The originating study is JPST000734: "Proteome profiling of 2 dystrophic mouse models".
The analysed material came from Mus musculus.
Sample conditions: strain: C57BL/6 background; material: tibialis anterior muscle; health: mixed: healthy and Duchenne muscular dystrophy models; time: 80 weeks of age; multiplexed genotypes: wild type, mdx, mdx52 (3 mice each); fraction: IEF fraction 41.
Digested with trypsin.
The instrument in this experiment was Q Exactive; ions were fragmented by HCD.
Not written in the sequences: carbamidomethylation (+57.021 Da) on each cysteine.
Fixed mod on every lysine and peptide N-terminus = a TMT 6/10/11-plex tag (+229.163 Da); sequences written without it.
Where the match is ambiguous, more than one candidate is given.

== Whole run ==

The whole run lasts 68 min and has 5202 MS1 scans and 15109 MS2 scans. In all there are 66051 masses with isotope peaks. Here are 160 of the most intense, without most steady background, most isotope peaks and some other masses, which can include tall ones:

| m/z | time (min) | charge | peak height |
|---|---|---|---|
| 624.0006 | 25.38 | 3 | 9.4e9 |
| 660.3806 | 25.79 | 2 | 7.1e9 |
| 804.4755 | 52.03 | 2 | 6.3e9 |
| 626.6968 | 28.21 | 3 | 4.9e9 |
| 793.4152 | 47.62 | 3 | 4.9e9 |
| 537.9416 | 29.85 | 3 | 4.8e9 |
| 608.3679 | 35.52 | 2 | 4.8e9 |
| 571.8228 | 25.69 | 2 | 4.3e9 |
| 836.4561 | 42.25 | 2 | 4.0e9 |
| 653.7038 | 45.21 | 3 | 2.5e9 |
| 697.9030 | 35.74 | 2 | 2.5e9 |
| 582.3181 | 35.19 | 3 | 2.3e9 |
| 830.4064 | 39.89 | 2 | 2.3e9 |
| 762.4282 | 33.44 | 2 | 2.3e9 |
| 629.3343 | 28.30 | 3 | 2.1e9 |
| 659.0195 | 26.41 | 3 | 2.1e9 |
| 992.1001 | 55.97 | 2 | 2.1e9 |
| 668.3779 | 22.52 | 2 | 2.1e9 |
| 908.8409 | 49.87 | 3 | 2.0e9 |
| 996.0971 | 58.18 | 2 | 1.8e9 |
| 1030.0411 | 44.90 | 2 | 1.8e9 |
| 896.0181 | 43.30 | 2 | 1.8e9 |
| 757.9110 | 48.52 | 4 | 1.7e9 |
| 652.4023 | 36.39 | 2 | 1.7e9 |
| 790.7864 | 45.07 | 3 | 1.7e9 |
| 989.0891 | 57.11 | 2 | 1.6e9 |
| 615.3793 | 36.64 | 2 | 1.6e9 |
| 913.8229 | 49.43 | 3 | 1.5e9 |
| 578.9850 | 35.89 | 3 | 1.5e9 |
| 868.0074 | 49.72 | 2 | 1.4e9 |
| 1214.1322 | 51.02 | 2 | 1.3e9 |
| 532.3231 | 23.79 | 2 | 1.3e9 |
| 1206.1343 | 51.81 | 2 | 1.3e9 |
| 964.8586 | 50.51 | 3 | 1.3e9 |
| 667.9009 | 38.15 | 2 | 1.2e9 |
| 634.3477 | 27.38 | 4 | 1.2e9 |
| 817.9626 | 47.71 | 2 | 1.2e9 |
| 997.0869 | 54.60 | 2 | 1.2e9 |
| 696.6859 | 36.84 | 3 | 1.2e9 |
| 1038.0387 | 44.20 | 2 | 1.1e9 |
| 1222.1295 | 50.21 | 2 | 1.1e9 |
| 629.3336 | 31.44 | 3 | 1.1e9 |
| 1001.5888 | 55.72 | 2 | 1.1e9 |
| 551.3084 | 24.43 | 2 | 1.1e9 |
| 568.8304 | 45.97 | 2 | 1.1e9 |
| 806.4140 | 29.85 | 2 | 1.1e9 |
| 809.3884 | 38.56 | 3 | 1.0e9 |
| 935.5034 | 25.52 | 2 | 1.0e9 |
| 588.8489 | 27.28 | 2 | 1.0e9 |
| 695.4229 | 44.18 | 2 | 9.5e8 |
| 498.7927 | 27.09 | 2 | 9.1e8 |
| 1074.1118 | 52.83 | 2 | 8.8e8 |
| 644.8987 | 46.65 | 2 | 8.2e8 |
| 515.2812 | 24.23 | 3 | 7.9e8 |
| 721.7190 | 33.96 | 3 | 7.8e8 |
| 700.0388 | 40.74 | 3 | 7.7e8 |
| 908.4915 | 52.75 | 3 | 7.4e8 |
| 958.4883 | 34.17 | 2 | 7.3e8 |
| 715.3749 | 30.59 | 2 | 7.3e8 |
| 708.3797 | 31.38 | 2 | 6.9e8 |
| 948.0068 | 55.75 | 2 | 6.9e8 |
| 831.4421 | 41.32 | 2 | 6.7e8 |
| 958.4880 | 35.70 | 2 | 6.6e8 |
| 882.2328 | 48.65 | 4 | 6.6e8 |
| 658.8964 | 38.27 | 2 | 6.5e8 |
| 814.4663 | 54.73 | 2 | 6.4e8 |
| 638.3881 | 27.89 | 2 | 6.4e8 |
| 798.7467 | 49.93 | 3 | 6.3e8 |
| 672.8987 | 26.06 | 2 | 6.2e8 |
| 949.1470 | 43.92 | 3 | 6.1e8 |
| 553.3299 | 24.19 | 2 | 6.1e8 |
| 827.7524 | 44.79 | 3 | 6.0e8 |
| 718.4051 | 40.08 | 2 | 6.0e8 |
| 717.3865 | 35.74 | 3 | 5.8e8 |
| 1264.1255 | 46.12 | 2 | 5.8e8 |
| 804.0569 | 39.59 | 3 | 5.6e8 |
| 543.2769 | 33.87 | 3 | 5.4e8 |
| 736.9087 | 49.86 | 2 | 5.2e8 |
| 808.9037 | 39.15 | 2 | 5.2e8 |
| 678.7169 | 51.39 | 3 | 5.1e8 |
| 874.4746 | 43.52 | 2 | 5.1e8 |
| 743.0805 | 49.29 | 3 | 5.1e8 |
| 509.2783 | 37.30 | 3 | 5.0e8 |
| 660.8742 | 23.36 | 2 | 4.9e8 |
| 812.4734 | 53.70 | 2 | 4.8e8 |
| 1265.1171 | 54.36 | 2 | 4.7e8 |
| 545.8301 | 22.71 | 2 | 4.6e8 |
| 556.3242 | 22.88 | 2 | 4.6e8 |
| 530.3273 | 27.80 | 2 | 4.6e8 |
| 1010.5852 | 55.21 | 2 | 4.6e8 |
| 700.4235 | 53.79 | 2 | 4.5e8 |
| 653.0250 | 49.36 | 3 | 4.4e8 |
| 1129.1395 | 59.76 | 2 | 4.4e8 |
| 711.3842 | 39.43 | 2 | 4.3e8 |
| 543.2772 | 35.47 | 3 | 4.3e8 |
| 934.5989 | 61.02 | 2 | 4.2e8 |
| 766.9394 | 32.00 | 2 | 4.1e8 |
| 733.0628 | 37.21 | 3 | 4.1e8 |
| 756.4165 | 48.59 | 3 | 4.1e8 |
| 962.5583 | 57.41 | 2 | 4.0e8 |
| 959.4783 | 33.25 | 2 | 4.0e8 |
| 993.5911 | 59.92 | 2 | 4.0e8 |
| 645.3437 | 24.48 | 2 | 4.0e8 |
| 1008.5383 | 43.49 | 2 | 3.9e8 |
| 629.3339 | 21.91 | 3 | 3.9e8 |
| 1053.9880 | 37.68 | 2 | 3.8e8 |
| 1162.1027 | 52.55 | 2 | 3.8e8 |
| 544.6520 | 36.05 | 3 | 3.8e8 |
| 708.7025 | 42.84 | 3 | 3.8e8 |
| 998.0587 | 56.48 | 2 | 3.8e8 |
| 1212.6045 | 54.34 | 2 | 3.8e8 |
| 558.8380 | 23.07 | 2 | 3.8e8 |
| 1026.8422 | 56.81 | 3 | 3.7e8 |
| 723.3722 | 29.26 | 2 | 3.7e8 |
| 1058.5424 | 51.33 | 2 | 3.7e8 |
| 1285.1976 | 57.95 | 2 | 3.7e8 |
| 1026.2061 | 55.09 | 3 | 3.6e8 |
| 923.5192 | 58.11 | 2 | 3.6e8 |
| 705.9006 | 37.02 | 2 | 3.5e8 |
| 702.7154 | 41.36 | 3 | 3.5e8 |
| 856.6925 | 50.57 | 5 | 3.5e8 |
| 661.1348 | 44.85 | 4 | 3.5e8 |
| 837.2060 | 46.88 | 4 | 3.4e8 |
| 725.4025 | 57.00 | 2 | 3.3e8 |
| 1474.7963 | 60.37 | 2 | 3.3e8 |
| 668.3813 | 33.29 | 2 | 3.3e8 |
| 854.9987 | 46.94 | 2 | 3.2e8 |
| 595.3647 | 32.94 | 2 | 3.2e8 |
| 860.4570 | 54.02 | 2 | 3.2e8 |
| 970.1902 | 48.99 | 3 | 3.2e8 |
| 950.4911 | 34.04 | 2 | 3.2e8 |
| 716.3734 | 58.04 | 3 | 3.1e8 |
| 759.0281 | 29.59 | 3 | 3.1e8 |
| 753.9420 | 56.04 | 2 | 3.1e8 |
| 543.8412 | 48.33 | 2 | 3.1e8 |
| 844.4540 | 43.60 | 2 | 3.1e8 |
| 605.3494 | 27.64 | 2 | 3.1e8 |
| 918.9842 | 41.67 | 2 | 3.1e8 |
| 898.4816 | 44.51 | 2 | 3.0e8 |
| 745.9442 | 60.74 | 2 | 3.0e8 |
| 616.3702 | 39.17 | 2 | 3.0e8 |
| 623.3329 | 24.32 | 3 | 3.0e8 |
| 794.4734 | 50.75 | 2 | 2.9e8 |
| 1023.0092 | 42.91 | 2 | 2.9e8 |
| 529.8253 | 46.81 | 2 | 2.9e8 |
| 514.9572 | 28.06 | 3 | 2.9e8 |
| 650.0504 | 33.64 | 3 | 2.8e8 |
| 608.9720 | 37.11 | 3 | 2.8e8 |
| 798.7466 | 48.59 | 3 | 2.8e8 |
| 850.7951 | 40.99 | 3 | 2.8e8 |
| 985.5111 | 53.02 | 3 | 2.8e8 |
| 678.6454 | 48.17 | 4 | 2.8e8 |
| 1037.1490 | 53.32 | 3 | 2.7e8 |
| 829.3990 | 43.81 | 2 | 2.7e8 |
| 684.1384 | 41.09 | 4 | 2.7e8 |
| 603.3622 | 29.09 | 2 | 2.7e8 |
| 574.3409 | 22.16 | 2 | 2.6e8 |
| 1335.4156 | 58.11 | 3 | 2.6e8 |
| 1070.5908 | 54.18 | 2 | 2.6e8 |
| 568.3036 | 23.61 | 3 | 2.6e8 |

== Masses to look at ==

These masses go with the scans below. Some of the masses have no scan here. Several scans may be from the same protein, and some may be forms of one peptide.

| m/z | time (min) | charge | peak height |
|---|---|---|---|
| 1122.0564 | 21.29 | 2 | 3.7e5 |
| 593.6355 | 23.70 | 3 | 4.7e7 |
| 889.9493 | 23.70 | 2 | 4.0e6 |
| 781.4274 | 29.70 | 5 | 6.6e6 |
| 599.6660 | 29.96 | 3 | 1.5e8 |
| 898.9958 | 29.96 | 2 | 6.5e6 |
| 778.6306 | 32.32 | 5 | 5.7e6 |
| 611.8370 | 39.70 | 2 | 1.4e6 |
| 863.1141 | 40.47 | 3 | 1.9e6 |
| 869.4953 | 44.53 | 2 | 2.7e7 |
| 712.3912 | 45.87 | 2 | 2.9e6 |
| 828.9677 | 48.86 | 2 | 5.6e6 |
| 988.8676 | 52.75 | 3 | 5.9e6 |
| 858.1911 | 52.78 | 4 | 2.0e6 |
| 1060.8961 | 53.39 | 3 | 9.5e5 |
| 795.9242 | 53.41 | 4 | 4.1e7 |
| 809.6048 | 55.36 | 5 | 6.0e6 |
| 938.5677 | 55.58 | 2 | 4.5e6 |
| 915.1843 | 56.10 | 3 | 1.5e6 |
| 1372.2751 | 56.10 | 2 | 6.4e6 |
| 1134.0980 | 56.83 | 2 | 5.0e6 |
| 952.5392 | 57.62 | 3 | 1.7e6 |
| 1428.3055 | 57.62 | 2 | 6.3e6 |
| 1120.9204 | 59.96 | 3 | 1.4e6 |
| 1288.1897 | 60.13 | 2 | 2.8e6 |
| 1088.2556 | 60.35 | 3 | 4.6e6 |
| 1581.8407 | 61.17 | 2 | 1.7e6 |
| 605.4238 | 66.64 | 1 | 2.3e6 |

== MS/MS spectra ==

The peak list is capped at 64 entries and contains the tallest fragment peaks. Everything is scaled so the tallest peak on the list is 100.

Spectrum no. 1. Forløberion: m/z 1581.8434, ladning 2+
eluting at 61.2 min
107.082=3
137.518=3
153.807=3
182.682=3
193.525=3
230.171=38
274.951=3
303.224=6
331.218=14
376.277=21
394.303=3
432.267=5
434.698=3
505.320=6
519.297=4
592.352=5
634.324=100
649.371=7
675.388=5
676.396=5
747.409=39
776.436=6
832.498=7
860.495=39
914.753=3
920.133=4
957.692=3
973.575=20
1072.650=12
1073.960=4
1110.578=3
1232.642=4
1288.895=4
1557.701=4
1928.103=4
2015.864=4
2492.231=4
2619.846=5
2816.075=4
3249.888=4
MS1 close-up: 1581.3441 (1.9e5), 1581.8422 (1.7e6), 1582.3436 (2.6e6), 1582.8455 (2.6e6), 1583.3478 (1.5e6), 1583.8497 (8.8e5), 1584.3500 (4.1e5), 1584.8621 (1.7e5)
Possible identities:
- TTSDLLLVM[+15.9949]SNLYSLNAGSLTMSEK (0.55)
- TTSDLLLVMSNLYSLNAGSLTM[+15.9949]SEK (0.30)
Source protein: UTP--glucose-1-phosphate uridylyltransferase (Ugp2, Q91ZJ5)
Explained peaks (first sequence): b4 (634.32), b6 (860.50), b5 (747.41), tag ion (230.17), y1 (376.28), b7 (973.58), b1 (331.22), b8 (1072.65), a6 (832.50), y2 (505.32), a1 (303.22), y3 (592.35), b2 (432.27), b3 (519.30)

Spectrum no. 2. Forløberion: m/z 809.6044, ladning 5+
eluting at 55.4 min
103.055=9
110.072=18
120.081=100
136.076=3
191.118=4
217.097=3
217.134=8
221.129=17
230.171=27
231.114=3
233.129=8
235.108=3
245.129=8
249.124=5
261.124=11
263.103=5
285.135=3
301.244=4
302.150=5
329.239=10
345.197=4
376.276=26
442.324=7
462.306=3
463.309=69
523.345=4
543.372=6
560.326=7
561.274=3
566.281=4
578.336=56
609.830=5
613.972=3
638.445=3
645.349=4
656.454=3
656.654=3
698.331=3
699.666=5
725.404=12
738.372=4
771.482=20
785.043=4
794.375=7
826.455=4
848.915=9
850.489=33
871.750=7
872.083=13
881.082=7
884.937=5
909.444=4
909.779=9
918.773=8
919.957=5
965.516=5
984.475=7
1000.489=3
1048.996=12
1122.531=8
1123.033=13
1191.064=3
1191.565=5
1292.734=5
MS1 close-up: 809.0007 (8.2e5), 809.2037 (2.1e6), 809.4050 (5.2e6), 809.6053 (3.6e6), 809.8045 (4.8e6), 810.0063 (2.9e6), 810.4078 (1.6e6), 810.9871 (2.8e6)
Possible identities:
- DSEHYKAYEDAAEEFHPYIPFFATFDSK via the M+2 peak (0.99)
Source protein: Calsequestrin-1 (Casq1, O09165)
Explained peaks: immonium F (120.08), y2 (463.31), y3 (578.34), tag ion (230.17), y1 (376.28), immonium H (110.07), internal TF-CO (221.13), b15++ M+1 (1123.03), y4 (725.40), b14++ (1049.00), internal PY (261.12), b10++ (848.92), b15++ (1122.53), internal PF-CO (217.13), internal PF (245.13), internal PY-CO (233.13), b19+++ (918.77), y3-H2O (560.33), b16+++ (794.38), b13++ (984.48), b18+++ (881.08), b6++ (609.83), b16++ M+1 (1191.57), b12++ (919.96), internal FD (263.10), b14+++ (699.67), internal TF (249.12), y5 (826.46), b1 (345.20), b10+++ (566.28), b7++ (645.35), b3 (561.27), b13+++ (656.65), b16++ (1191.06), internal AY (235.11), internal TF-H2O (231.11), b4 (698.33), immonium Y (136.08), internal FH (285.14)

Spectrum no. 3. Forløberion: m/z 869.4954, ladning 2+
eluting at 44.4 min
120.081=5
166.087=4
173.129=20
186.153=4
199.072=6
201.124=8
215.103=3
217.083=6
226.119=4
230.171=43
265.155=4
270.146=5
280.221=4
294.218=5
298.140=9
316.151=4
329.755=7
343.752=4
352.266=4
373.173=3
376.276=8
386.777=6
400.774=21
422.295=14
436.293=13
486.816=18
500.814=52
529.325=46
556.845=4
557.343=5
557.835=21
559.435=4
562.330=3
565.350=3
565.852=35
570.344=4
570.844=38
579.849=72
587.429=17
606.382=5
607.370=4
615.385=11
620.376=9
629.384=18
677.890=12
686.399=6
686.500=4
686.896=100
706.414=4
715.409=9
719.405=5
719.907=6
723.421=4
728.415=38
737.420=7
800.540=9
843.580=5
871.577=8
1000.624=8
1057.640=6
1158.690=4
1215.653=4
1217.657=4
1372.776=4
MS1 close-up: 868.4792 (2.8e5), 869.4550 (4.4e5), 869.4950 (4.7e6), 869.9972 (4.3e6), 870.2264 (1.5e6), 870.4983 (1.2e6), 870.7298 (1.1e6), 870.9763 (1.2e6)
Possible identities:
- KVNAEGTVDTVF (0.99)
Source protein: Adenylate kinase isoenzyme 1 (Ak1, Q9R0Y5)
Explained peaks: b9++ (686.90), b7++ (579.85), b6++ (529.33), tag ion (230.17), b10-H2O++ (728.42), b7-H2O++ (570.84), internal TV-CO (173.13), b8++ (629.38), b1 (587.43), b9-H2O++ (677.89), b8-H2O++ (620.38), b3 (800.54), internal TVD-H2O (298.14), internal TV (201.12), b5 (1000.62), b4 (871.58), b10++ (737.42), internal DT (217.08), b6 (1057.64), internal DT-H2O (199.07), a4 (843.58), immonium F (120.08), y1 (166.09), b2 (686.50), b7 (1158.69), internal TVD (316.15), b9 (1372.78), a1 (559.44), y2 (265.16), internal VD (215.10), internal GTVD (373.17)

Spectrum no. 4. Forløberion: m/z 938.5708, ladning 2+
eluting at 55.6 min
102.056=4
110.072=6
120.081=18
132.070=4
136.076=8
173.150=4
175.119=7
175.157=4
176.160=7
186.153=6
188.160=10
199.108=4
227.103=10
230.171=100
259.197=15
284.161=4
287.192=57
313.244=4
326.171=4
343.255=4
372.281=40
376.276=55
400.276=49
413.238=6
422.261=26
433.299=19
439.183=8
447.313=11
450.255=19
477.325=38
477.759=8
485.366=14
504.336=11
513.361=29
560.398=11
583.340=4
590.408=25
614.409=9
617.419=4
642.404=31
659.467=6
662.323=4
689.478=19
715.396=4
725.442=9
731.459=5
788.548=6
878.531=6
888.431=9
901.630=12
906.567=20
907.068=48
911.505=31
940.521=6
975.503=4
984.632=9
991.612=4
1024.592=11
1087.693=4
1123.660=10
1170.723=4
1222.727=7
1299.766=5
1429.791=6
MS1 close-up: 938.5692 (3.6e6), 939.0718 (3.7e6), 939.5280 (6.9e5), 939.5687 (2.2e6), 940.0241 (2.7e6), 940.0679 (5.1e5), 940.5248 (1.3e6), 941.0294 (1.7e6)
Possible identities:
- GIIEM[+15.9949]ADLVVITK (0.99)
Source protein: Methylmalonic aciduria type A homolog, mitochondrial (Mmaa, Q8C7H1)
Explained peaks: tag ion (230.17), b1 (287.19), y1 (376.28), b2 (400.28), a2 (372.28), y2 (477.33), b7-CH4SO (911.51), b4 (642.40), b3 (513.36), y3 (590.41), precursor-CH4SO++ (906.57), y4 (689.48), a1 (259.20), a3 (485.37), y6 (901.63), b8-CH4SO (1024.59), b9-CH4SO (1123.66), a4 (614.41), b5-CH4SO (725.44), b10-CH4SO (1222.73), y5 (788.55), y10-CH4SO (1299.77), b7 (975.50), y8 (1087.69), immonium E (102.06)

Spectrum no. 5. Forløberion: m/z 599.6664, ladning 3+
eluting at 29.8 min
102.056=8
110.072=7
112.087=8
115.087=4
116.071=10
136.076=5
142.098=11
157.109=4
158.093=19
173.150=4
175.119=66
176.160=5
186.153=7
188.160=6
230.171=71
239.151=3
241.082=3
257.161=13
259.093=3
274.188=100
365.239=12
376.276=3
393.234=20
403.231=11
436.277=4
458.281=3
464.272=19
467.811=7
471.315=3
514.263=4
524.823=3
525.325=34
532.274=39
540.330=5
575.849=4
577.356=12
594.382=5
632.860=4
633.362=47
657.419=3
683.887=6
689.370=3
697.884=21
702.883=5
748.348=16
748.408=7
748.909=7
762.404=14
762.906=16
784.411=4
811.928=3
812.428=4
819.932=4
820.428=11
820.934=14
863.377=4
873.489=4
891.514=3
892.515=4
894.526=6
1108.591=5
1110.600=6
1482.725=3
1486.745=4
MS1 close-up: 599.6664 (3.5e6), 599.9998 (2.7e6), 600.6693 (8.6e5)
Possible identities:
- YALKDTDEEVR (0.99)
Source protein: Ryanodine receptor 1 (Ryr1, E9PZQ0)
Explained peaks: y2 (274.19), tag ion (230.17), y1 (175.12), b7++ (633.36), y4 (532.27), b5++ (525.33), b8++ (697.88), b1 (393.23), b2 (464.27), y1-NH3 (158.09), b9++ M+1 (762.91), y6 (748.35), b9++ (762.40), y2-NH3 (257.16), b3 (577.36), a1 (365.24), y3 (403.23), immonium R-NH3 (112.09), immonium E (102.06), b4++ (467.81), immonium Y (136.08), y10++ (702.88), y4-H2O (514.26), a2 (436.28), y7 (863.38), y1-H2O (157.11), b6++ (575.85), b8-NH3++ (689.37), internal EE (259.09), internal ALKD (657.42), internal EE-H2O (241.08)

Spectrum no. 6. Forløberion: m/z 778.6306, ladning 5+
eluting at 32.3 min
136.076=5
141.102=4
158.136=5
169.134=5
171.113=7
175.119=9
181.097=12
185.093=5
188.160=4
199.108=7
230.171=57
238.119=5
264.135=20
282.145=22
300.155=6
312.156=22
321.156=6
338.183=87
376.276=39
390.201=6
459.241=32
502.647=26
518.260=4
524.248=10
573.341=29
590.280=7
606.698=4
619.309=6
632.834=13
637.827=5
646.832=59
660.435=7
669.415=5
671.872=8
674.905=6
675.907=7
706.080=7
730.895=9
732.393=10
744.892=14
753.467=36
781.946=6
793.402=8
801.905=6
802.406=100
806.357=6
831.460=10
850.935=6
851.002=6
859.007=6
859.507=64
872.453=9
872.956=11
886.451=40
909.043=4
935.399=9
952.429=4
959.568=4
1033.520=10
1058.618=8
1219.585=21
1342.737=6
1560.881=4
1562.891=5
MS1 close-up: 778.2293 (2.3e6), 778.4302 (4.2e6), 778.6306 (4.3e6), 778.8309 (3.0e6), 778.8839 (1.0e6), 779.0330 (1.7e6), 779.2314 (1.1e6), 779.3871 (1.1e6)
Possible identities:
- GGDMSEEKPVDPAPTTVPDGENKKDK via the M+2 peak (0.99)
Source protein: Thioredoxin-related transmembrane protein 2 (Tmx2, Q9D710)
Explained peaks: b11++ (802.41), y9++ (859.51), b8++ (646.83), tag ion (230.17), b13++ (886.45), y1 (376.28), y7++ (753.47), b3 (459.24), y9+++ (573.34), y7+++ (502.65), internal PTT-H2O (282.15), internal PVD (312.16), b10++ (744.89), internal PT-H2O (181.10), b7 (935.40), y13++ (1058.62), b11-H2O++ (793.40), b4 (590.28), internal PT-CO (171.11), y13+++ (706.08), y5++ (660.44), internal PT (199.11), internal PTT (300.16), b6 (806.36), y9-NH3++ (851.00), b12++ (850.94), internal KPVD (669.42), b8-H2O++ (637.83), y11++ (959.57), y10++ (909.04)

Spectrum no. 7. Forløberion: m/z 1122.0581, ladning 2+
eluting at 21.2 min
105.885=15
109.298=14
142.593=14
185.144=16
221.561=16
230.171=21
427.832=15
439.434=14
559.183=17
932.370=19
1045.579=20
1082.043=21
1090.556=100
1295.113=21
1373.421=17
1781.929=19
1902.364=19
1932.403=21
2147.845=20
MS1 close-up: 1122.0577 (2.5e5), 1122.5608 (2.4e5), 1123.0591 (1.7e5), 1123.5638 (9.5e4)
Possible identities: none found

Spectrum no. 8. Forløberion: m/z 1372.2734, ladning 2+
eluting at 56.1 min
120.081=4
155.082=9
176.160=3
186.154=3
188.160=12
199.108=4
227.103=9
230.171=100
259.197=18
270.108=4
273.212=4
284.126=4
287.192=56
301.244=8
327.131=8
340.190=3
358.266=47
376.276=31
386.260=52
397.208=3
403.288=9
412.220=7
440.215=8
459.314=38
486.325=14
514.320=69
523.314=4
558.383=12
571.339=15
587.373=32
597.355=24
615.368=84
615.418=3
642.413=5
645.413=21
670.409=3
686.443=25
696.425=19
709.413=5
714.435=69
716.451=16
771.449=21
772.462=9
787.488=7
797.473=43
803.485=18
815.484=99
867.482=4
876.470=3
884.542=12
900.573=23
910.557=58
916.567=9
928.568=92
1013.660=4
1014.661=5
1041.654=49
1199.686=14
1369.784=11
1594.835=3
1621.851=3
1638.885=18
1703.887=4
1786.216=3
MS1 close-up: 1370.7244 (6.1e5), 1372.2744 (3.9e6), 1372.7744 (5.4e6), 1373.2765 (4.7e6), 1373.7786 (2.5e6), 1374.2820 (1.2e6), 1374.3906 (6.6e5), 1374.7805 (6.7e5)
Possible identities:
- GVQTVTLIPGDGIGPEISASVM[+15.9949]K (0.99)
Source protein: Isocitrate dehydrogenase [NAD] subunit alpha, mitochondrial (Idh3a, Q9D6R2)
Explained peaks: tag ion (230.17), b6 (815.48), b7 (928.57), b4 (615.37), b3 (514.32), b5 (714.44), b7-H2O (910.56), b1 (287.19), b2 (386.26), b8 (1041.65), a2 (358.27), b6-H2O (797.47), y2-CH4SO (459.31), a4 (587.37), y1 (376.28), a5 (686.44), b4-H2O (597.36), a7 (900.57), y4-CH4SO (645.41), b5-H2O (696.43), y6-CH4SO (803.49), y15-CH4SO (1638.89), a1 (259.20), y5-CH4SO (716.45), y10-CH4SO (1199.69), a3 (486.33), y3-CH4SO (558.38), y12-CH4SO (1369.78), internal PG (155.08), y7-CH4SO (916.57), internal PE (227.10), internal PGDG (327.13), internal PGDGI (440.22), a6 (787.49), a8 M+1 (1014.66), y4 (709.41), y2 (523.31), a8 (1013.66), internal PGD (270.11), internal GPE (284.13), y6 (867.48), internal PE-CO (199.11), internal IGPE (397.21), internal PEI (340.19)

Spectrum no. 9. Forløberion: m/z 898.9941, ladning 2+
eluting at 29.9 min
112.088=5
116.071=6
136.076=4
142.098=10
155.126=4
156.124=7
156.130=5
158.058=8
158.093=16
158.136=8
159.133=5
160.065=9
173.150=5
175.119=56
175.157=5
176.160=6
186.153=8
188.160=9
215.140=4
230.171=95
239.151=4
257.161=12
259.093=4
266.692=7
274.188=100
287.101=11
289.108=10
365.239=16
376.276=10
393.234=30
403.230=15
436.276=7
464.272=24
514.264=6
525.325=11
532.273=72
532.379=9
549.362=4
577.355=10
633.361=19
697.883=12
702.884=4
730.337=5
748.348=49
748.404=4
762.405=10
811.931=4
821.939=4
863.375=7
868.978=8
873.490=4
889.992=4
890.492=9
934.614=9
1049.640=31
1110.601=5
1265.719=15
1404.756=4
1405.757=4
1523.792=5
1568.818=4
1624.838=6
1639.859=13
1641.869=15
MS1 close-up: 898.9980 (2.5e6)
The same neutral mass as scan 5, at another charge and at about the same time. The peaks in common include scan 5's b9++, y1, y2, y3, y4, y6, y7 and y10++.
Possible identities:
- YALKDTDEEVR (0.99)
Source protein: Ryanodine receptor 1 (Ryr1, E9PZQ0)
Explained peaks: y2 (274.19), tag ion (230.17), y4 (532.27), y1 (175.12), y6 (748.35), b5 (1049.64), b1 (393.23), b2 (464.27), b7++ (633.36), a1 (365.24), y1-NH3 (158.09), b7 (1265.72), y3 (403.23), y2-NH3 (257.16), b8++ (697.88), b5++ (525.33), b9++ (762.41), b3 (577.36), b4 (934.61), a2 (436.28), y7 (863.38), y4-H2O (514.26), b9 (1523.79), immonium R-NH3 (112.09), y6-H2O (730.34), y10++ (702.88), b10++ (811.93), a3 (549.36), y10 M+1 (1405.76), immonium Y (136.08), internal EE (259.09), y10 (1404.76), precursor-H2O++ (889.99)

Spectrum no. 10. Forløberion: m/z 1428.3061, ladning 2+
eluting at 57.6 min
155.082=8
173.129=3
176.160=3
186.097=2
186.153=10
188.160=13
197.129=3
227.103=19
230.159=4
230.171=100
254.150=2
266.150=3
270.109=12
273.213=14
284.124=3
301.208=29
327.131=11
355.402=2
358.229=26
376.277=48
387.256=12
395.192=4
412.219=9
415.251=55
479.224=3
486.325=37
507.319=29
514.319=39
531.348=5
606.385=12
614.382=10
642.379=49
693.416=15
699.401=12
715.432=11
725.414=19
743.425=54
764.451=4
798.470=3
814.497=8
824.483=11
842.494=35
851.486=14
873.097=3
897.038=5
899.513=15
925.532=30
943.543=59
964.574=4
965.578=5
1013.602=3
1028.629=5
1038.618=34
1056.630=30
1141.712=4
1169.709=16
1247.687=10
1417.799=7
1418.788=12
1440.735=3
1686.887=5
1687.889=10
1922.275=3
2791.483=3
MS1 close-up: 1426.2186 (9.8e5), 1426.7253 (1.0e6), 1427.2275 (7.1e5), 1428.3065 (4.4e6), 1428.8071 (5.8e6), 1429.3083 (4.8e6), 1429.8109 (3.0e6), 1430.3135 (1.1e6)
Possible identities:
- AGGVQTVTLIPGDGIGPEISASVMK (0.99)
Source protein: Isocitrate dehydrogenase [NAD] subunit alpha, mitochondrial (Idh3a, Q9D6R2)
Explained peaks: tag ion (230.17), b8 (943.54), b3 (415.25), b6 (743.43), b5 (642.38), y1 (376.28), b4 (514.32), a4 (486.33), b7 (842.49), b9-H2O (1038.62), b8-H2O (925.53), b9 (1056.63), b1 (301.21), y2 (507.32), b2 (358.23), internal PE (227.10), b6-H2O (725.41), b10 (1169.71), y4 (693.42), y6 (851.49), a1 (273.21), y3 (606.39), internal PGD (270.11), a3 (387.26), internal PGDG (327.13), b7-H2O (824.48), a6 (715.43), y15 M+1 (1687.89), a5 (614.38), y10 (1247.69), a7 (814.50), internal PG (155.08), y12 (1417.80), y15 (1686.89), y7 M+1 (965.58), a9 (1028.63), a10 (1141.71), y7 (964.57), y5 (764.45), internal GPE (284.12)

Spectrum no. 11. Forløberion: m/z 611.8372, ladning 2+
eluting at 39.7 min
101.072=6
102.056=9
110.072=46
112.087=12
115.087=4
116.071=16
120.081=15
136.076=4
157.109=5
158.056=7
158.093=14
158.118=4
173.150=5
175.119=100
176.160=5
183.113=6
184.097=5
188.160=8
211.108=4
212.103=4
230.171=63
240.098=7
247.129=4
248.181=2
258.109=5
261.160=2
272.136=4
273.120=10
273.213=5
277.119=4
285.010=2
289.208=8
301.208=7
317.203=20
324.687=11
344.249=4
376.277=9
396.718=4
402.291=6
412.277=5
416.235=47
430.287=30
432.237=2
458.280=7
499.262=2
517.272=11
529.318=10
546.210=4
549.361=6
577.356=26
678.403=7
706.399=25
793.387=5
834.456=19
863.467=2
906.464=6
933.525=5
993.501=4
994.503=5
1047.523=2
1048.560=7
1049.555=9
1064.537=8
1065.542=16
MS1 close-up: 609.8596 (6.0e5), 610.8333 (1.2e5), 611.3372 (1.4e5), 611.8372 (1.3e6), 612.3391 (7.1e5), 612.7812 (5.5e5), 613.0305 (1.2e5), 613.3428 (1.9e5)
Possible identities:
- SLFEQVDR (0.99)
Source protein: Dehydrogenase/reductase SDR family member 1 (Dhrs1, Q99L04)
Explained peaks: y1 (175.12), tag ion (230.17), b2 (430.29), b3 (577.36), b4 (706.40), b1 (317.20), b5 (834.46), immonium F (120.08), y1-NH3 (158.09), immonium R-NH3 (112.09), y4 (517.27), y2-NH3 (273.12), immonium E (102.06), b7 M+1 (1049.56), a1 (289.21), internal EQ-H2O (240.10), b7 (1048.56), a4 (678.40), a3 (549.36), a2 (402.29), immonium Q (101.07), y7 (906.46), y1-H2O (157.11), b6 (933.53), b2-H2O (412.28), y6 (793.39), internal EQ (258.11), internal FE (277.12), y2-H2O (272.14), y4-H2O (499.26), internal LF (261.16)

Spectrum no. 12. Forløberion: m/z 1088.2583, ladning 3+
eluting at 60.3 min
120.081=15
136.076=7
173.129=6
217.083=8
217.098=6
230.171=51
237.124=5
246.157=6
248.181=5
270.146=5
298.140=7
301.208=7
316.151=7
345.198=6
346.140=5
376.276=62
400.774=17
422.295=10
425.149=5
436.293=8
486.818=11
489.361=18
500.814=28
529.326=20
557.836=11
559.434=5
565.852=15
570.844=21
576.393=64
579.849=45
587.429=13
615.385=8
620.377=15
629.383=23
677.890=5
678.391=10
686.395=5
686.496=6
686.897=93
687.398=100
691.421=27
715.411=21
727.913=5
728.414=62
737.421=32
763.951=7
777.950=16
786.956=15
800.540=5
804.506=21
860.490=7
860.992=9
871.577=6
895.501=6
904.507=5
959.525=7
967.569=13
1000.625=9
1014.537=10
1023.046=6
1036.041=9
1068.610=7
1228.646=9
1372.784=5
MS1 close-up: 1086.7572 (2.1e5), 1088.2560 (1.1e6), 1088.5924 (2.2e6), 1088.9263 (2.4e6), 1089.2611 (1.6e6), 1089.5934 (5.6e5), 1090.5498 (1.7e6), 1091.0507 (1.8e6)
Relative to scan 3, the neutral mass is about 1524.78 Da heavier. The peaks in common include that scan's b4, b5, b6++, b7++, b8++, b9, b9++ and b10++.
Possible identities:
- KVNAEGTVDTVFSEVCTYLDSLK (0.99)
Source protein: Adenylate kinase isoenzyme 1 (Ak1, Q9R0Y5)
Explained peaks: b9++ M+1 (687.40), b9++ (686.90), y3 (576.39), y1 (376.28), b10-H2O++ (728.41), tag ion (230.17), b7++ (579.85), b10++ (737.42), b5++ (500.81), y4 (691.42), b8++ (629.38), y5 (804.51), b7-H2O++ (570.84), b6++ (529.33), y2 (489.36), b3++ (400.77), b11-H2O++ (777.95), b11++ (786.96), immonium F (120.08), b8-H2O++ (620.38), y6 (967.57), b1 (587.43), b5 (1000.63), b12++ M+1 (860.99), y8 (1228.65), b4++ (436.29), internal DT (217.08), y7 (1068.61), b12++ (860.49), internal TVD (316.15), immonium Y (136.08), internal TVD-H2O (298.14), b14-H2O++ (959.53), b4 (871.58), b2 (686.50), b9 (1372.78), b3 (800.54), a1 (559.43), b9-H2O++ (677.89), internal CTY (425.15)

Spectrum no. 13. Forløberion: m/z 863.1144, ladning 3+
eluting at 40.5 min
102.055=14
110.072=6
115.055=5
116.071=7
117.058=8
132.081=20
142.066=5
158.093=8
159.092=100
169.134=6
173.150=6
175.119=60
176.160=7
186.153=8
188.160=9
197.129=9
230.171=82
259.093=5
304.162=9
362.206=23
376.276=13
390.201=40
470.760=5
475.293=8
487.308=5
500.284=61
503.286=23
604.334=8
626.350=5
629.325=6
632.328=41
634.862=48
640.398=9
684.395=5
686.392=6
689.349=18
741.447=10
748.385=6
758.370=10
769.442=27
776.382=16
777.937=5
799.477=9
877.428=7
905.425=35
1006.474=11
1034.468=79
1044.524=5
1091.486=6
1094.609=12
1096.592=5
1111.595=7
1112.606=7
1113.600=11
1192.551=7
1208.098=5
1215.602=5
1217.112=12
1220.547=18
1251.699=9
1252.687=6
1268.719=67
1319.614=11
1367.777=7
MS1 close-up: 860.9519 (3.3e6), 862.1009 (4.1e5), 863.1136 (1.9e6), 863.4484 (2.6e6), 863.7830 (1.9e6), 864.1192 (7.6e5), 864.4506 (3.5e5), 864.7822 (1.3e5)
Possible identities:
- CLEGSEEWVPANKEPVER (0.99)
Source protein: Myosin-binding protein C, fast-type (Mybpc2, Q5XKE0)
Explained peaks: immonium W (159.09), tag ion (230.17), b7 (1034.47), y9 (1268.72), y4 (500.28), y1 (175.12), y9++ (634.86), b3 (632.33), b1 (390.20), b6 (905.43), internal PANKE (769.44), b2 (503.29), a1 (362.21), b4 (689.35), b8 (1220.55), b5 (776.38), immonium E (102.06), a7 (1006.47), b9 (1319.61), b5-H2O (758.37), y2 (304.16), internal PANK (640.40), internal VP (197.13), y9-NH3 (1251.70), a2 (475.29), y1-NH3 (158.09), a3 (604.33), a6 (877.43), a8 (1192.55), y10 (1367.78), internal VP-CO (169.13), y5 (629.33), a5 (748.39), y10++ (684.40), b14++ (1044.52), y9-NH3++ (626.35), internal KE (487.31), internal EE (259.09)

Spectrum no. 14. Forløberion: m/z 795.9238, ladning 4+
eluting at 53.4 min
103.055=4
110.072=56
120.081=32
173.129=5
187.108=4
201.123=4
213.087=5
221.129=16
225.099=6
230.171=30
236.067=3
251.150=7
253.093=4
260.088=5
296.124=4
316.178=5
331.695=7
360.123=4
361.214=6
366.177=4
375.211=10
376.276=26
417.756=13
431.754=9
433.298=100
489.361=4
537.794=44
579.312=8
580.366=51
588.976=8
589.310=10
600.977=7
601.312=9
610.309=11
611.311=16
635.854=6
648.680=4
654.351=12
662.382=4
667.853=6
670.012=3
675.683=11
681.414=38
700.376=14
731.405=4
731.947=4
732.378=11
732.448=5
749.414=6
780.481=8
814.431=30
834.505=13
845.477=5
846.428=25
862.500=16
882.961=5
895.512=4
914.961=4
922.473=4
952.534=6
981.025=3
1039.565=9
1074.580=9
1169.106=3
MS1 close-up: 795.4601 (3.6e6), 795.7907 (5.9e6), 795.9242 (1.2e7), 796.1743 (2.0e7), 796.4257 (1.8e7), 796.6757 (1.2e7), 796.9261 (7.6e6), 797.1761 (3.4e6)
Possible identities:
- RFESIPDM[+15.9949]LELDHLTVSGDVTFGK (0.99)
Source protein: UTP--glucose-1-phosphate uridylyltransferase (Ugp2, Q91ZJ5)
Explained peaks: y2 (433.30), immonium H (110.07), y3 (580.37), b7++ (537.79), y4 (681.41), immonium F (120.08), tag ion (230.17), y1 (376.28), b12++ (846.43), b8++ (611.31), b5 (862.50), a5 (834.51), b13+++ (610.31), b10++ (732.38), b4++ (375.21), b5++ (431.75), y8 (1039.57), b7 (1074.58), y5 (780.48), b3++ (331.70), internal HL (251.15), y7 (952.53), b4 (749.41), b9++ (667.85), internal DH-CO (225.10), internal SGD (260.09), b5-NH3 (845.48), internal SI-CO (173.13), internal PD (213.09), internal DH (253.09), b3 (662.38), internal LDH (366.18), b13++ (914.96), internal SI (201.12), b4-H2O (731.41), internal VS (187.11), internal PDM[+15.9949] (360.12), y6 (895.51)

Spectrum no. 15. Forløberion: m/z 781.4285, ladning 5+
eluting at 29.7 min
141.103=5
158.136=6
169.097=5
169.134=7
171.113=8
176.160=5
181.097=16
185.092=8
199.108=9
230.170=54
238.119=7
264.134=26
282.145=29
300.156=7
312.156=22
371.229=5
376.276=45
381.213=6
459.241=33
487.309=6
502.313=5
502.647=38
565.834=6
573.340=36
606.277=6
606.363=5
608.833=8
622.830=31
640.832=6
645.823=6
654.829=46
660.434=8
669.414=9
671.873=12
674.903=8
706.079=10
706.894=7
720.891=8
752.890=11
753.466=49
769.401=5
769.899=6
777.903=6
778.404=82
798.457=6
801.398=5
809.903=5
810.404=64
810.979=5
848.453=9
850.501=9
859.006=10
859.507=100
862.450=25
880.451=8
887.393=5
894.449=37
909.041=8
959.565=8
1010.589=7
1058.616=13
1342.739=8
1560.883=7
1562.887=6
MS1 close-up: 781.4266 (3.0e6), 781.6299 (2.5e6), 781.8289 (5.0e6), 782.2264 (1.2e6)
Possible identities:
- GGDM[+15.9949]SEEKPVDPAPTTVPDGENKKDK (0.99)
Source protein: Thioredoxin-related transmembrane protein 2 (Tmx2, Q9D710)
Explained peaks: y9++ (859.51), b11++ (810.40), tag ion (230.17), y7++ (753.47), b8++ (654.83), y1 (376.28), y7+++ (502.65), b13++ (894.45), y9+++ (573.34), b3 (459.24), internal PTT-H2O (282.15), internal PVD (312.16), internal PT-H2O (181.10), y13++ (1058.62), b10++ (752.89), y13+++ (706.08), internal PT (199.11), y9-H2O++ (850.50), internal KPVD (669.41), y5++ (660.43), y10++ (909.04), y11++ (959.57), internal PT-CO (171.11), internal PTT (300.16), b8-H2O++ (645.82), internal EK (487.31), b4 (606.28), y10+++ (606.36), y8++ (810.98), b7-CH4SO (887.39), b11-H2O++ (801.40), internal PA (169.10), internal PA-CO (141.10)

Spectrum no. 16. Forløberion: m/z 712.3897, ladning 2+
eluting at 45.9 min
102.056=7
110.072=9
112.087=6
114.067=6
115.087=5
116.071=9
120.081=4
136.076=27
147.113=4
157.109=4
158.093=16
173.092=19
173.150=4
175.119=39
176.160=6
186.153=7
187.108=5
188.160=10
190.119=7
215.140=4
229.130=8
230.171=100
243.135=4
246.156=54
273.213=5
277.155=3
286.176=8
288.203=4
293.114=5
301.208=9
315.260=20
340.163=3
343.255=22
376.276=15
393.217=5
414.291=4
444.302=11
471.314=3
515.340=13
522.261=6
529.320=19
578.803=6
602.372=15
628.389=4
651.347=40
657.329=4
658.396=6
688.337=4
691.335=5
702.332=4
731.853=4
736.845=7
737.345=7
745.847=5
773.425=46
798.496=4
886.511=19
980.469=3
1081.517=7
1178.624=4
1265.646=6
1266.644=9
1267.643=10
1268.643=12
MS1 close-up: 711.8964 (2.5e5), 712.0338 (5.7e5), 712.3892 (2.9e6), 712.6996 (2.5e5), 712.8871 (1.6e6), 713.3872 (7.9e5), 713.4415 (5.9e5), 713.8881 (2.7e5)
Possible identities:
- LTAE[+14.0157]DLYEAR (0.90)
Source protein: Plectin (Plec, Q9QXS1)
Explained peaks: tag ion (230.17), y2 (246.16), b5 (773.43), y5 (651.35), y1 (175.12), immonium Y (136.08), b1 (343.26), a1 (315.26), b6 (886.51), internal TA (173.09), y1-NH3 (158.09), b3 (515.34), b2 (444.30), y2-NH3 (229.13), immonium E (102.06), y9 (1081.52), b4 (658.40), immonium R-NH3 (112.09), internal YE (293.11), y1-H2O (157.11), b8 (1178.62), y8 (980.47), internal LY (277.16)

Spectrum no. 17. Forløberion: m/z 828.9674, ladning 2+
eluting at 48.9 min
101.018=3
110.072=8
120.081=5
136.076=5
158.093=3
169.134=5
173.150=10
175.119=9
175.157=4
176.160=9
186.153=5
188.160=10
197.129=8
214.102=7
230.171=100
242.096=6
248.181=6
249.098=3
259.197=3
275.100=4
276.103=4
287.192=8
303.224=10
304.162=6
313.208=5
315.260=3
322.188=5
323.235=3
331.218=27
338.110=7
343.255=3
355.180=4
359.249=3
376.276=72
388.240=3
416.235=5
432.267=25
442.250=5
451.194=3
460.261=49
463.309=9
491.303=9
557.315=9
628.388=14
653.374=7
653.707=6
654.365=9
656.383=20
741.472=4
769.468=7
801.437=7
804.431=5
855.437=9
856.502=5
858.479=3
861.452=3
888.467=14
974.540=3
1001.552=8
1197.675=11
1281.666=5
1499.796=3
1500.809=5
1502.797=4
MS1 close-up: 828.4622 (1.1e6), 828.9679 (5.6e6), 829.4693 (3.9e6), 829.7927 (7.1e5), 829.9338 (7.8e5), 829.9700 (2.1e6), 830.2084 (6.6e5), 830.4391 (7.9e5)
Possible identities:
- TEPVISFYDK (0.99)
Source protein: Adenylate kinase isoenzyme 1 (Ak1, Q9R0Y5)
Explained peaks: tag ion (230.17), y1 (376.28), b2 (460.26), b1 (331.22), a2 (432.27), b4 (656.38), y5 (888.47), a4 (628.39), y8 (1197.68), a1 (303.22), b3 (557.32), y3 (654.37), y2 (491.30), internal PV (197.13), y6 (1001.55), b5 (769.47), y4 (801.44), b2-H2O (442.25), internal PV-CO (169.13), immonium F (120.08), b6 (856.50), b9 (1281.67), immonium Y (136.08), a5 (741.47), y1-NH3 (359.25)

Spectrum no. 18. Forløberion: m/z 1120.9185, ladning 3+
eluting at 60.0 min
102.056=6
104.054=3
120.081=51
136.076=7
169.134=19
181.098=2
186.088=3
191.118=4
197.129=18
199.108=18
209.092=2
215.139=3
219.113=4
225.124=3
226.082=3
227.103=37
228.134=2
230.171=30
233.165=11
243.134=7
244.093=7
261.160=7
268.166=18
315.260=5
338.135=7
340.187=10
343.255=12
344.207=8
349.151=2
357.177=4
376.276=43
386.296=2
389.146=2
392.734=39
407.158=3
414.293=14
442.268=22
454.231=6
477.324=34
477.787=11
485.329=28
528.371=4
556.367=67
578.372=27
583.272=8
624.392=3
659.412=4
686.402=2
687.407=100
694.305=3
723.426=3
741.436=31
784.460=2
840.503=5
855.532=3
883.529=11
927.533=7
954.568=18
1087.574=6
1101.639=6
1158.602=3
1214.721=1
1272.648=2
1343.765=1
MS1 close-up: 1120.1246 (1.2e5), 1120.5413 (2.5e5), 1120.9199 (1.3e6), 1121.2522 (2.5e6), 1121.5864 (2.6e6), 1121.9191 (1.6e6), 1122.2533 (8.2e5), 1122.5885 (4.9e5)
Possible identities:
- LAAAMPVAFLEPELNEYNACSVYTTK (0.99)
Source protein: Ryanodine receptor 1 (Ryr1, E9PZQ0)
Explained peaks: b5 (687.41), b4 (556.37), immonium F (120.08), y1 (376.28), internal EP (227.10), y2 (477.32), y4 (741.44), tag ion (230.17), b3 (485.33), y3 (578.37), internal PV-CO (169.13), internal EP-CO (199.11), internal PVA (268.17), b8 (954.57), internal PV (197.13), b2 (414.29), b1 (343.26), b7 (883.53), internal FL-CO (233.17), internal LEP (340.19), internal PELNE (583.27), internal LE (243.13), immonium Y (136.08), internal NE (244.09), y6 (927.53), internal FL (261.16), immonium E (102.06), b9 (1101.64), internal PELN (454.23), y7 (1087.57), a1 (315.26), y5 (840.50), a5 (659.41), internal AF (219.11), a4 (528.37), internal AF-CO (191.12), internal ELN (357.18), internal NA (186.09), internal NE-H2O (226.08), y4-H2O (723.43), y8 (1158.60), internal LE-H2O (225.12), immonium M (104.05), internal LE-CO (215.14), a7 (855.53), internal NEY (407.16), internal NEY-H2O (389.15), internal YNA (349.15), internal EP-H2O (209.09), internal LN (228.13), a2 (386.30), y9 (1272.65), b6 (784.46), b11 (1343.77), b10 (1214.72)

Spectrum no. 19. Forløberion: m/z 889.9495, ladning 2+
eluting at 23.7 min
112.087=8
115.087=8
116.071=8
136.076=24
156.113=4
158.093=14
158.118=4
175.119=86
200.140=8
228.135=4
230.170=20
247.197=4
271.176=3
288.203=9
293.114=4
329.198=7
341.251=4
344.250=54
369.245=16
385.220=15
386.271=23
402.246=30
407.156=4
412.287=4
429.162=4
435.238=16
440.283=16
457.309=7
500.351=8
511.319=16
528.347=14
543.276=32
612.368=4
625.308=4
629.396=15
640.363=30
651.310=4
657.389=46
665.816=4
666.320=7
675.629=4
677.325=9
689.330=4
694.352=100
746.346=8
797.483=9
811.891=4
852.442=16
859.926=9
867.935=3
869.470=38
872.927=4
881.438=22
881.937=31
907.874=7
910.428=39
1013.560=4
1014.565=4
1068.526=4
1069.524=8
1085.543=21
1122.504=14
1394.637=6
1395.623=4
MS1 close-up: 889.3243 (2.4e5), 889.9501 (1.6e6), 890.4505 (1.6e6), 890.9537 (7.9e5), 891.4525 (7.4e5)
Possible identities:
- RAAEPDTDYENLR (0.99)
Source protein: Ryanodine receptor 1 (Ryr1, E9PZQ0)
Explained peaks: y5 (694.35), y1 (175.12), b4 (657.39), y7 (910.43), b6 (869.47), b8++ (543.28), precursor-NH3++ M+1 (881.94), y3 (402.25), b4-NH3 (640.36), immonium Y (136.08), b1 (386.27), precursor-NH3++ (881.44), b8 (1085.54), tag ion (230.17), b6++ (435.24), b2-NH3 (440.28), b3-NH3 (511.32), b6-NH3 (852.44), y3-NH3 (385.22), a4 (629.40), y9 (1122.50), y1-NH3 (158.09), b3 (528.35), y5-NH3 (677.33), y2 (288.20), a3 (500.35), internal NL-CO (200.14), b11++ (746.35), immonium R-NH3 (112.09), b2 (457.31), b8-NH3 (1068.53), internal YE (293.11), internal PDTD (429.16), internal YEN (407.16), b10++ (689.33), internal NL (228.14), y2-NH3 (271.18)

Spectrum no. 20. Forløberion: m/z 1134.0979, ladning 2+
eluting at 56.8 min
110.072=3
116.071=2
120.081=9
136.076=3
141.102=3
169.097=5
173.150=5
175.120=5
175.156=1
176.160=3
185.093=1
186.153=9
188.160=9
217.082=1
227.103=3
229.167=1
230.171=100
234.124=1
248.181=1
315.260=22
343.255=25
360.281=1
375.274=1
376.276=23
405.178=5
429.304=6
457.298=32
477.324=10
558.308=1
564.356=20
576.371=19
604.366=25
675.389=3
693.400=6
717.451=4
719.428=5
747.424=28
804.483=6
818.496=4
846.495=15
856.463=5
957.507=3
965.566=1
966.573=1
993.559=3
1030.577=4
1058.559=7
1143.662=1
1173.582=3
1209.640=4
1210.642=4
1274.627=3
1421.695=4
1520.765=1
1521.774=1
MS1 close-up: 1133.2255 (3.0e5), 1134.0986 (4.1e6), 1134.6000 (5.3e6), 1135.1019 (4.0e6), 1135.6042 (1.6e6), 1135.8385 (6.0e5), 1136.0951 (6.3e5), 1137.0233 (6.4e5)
Possible identities:
- INFE[+14.0157]VFTDTTYESTK (0.90)
Source protein: Myosin-binding protein C, fast-type (Mybpc2, Q5XKE0)
Explained peaks: tag ion (230.17), b2 (457.30), b4 (747.42), b3 (604.37), b1 (343.26), y1 (376.28), a1 (315.26), y3 (564.36), a3 (576.37), b5 (846.50), y2 (477.32), immonium F (120.08), y7 (1058.56), a2 (429.30), y4 (693.40), a4 (719.43), internal NFE[+14.0157] (405.18), y5 (856.46), b8 M+1 (1210.64), b8 (1209.64), y10 (1421.70), a5 (818.50), immonium Y (136.08), y6 (957.51), b6 (993.56), y4-H2O (675.39), y9 (1274.63), y8 (1173.58), y11 M+1 (1521.77), y11 (1520.77), a6 M+1 (966.57), internal TD (217.08), a6 (965.57)

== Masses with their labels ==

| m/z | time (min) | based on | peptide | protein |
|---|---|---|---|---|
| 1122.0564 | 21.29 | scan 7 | not assigned | - |
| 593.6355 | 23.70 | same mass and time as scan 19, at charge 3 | RAAEPDTDYENLR | Ryr1 |
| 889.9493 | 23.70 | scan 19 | RAAEPDTDYENLR | Ryr1 |
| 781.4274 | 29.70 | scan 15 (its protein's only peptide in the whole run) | GGDM[+15.9949]SEEKPVDPAPTTVPDGENKKDK | Tmx2 (rests on one peptide) |
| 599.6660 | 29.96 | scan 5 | YALKDTDEEVR | Ryr1 |
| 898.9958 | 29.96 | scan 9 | YALKDTDEEVR | Ryr1 |
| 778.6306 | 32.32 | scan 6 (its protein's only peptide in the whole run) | GGDMSEEKPVDPAPTTVPDGENKKDK via the M+2 peak | Tmx2 (rests on one peptide) |
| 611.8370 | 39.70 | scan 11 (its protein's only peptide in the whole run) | SLFEQVDR | Dhrs1 (rests on one peptide) |
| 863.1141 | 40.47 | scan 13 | CLEGSEEWVPANKEPVER | Mybpc2 |
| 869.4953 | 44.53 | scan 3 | KVNAEGTVDTVF | Ak1 |
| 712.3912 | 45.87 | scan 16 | LTAE[+14.0157]DLYEAR | Plec |
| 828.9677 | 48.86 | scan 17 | TEPVISFYDK | Ak1 |
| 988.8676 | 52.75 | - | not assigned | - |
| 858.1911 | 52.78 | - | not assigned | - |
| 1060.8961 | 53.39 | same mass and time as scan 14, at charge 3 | RFESIPDM[+15.9949]LELDHLTVSGDVTFGK | Ugp2 |
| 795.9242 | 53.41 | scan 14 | RFESIPDM[+15.9949]LELDHLTVSGDVTFGK | Ugp2 |
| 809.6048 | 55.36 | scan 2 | DSEHYKAYEDAAEEFHPYIPFFATFDSK via the M+2 peak | Casq1 |
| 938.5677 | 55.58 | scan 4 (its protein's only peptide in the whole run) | GIIEM[+15.9949]ADLVVITK | Mmaa (rests on one peptide) |
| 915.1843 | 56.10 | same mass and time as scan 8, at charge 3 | GVQTVTLIPGDGIGPEISASVM[+15.9949]K | Idh3a |
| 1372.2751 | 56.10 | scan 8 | GVQTVTLIPGDGIGPEISASVM[+15.9949]K | Idh3a |
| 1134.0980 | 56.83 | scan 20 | INFE[+14.0157]VFTDTTYESTK | Mybpc2 |
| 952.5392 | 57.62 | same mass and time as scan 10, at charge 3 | AGGVQTVTLIPGDGIGPEISASVMK | Idh3a |
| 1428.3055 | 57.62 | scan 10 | AGGVQTVTLIPGDGIGPEISASVMK | Idh3a |
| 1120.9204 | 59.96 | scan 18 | LAAAMPVAFLEPELNEYNACSVYTTK | Ryr1 |
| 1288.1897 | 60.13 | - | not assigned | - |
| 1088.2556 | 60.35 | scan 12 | KVNAEGTVDTVFSEVCTYLDSLK | Ak1 |
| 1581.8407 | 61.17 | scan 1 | TTSDLLLVM[+15.9949]SNLYSLNAGSLTMSEK (site uncertain) | Ugp2 |
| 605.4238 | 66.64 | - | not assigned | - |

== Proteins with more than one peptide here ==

- Scans 1 and 14: 2 peptides of UTP--glucose-1-phosphate uridylyltransferase (Ugp2, Q91ZJ5). These scans cover residues 397-421 and 445-468 of its 508 residues.
- Scans 3, 12 and 17: 3 peptides of Adenylate kinase isoenzyme 1 (Ak1, Q9R0Y5). These scans cover residues 157-166 and 172-194 of its 194 residues.
- Scans 5, 9, 18 and 19: 3 peptides of Ryanodine receptor 1 (Ryr1, E9PZQ0). These scans cover residues 1325-1337, 3198-3223 and 3541-3551 of its 5035 residues.
- Scans 8 and 10: 2 peptides of Isocitrate dehydrogenase [NAD] subunit alpha, mitochondrial (Idh3a, Q9D6R2). These scans cover residues 28-52 of its 366 residues.
- Scans 13 and 20: 2 peptides of Myosin-binding protein C, fast-type (Mybpc2, Q5XKE0). These scans cover residues 683-697 and 771-788 of its 1136 residues.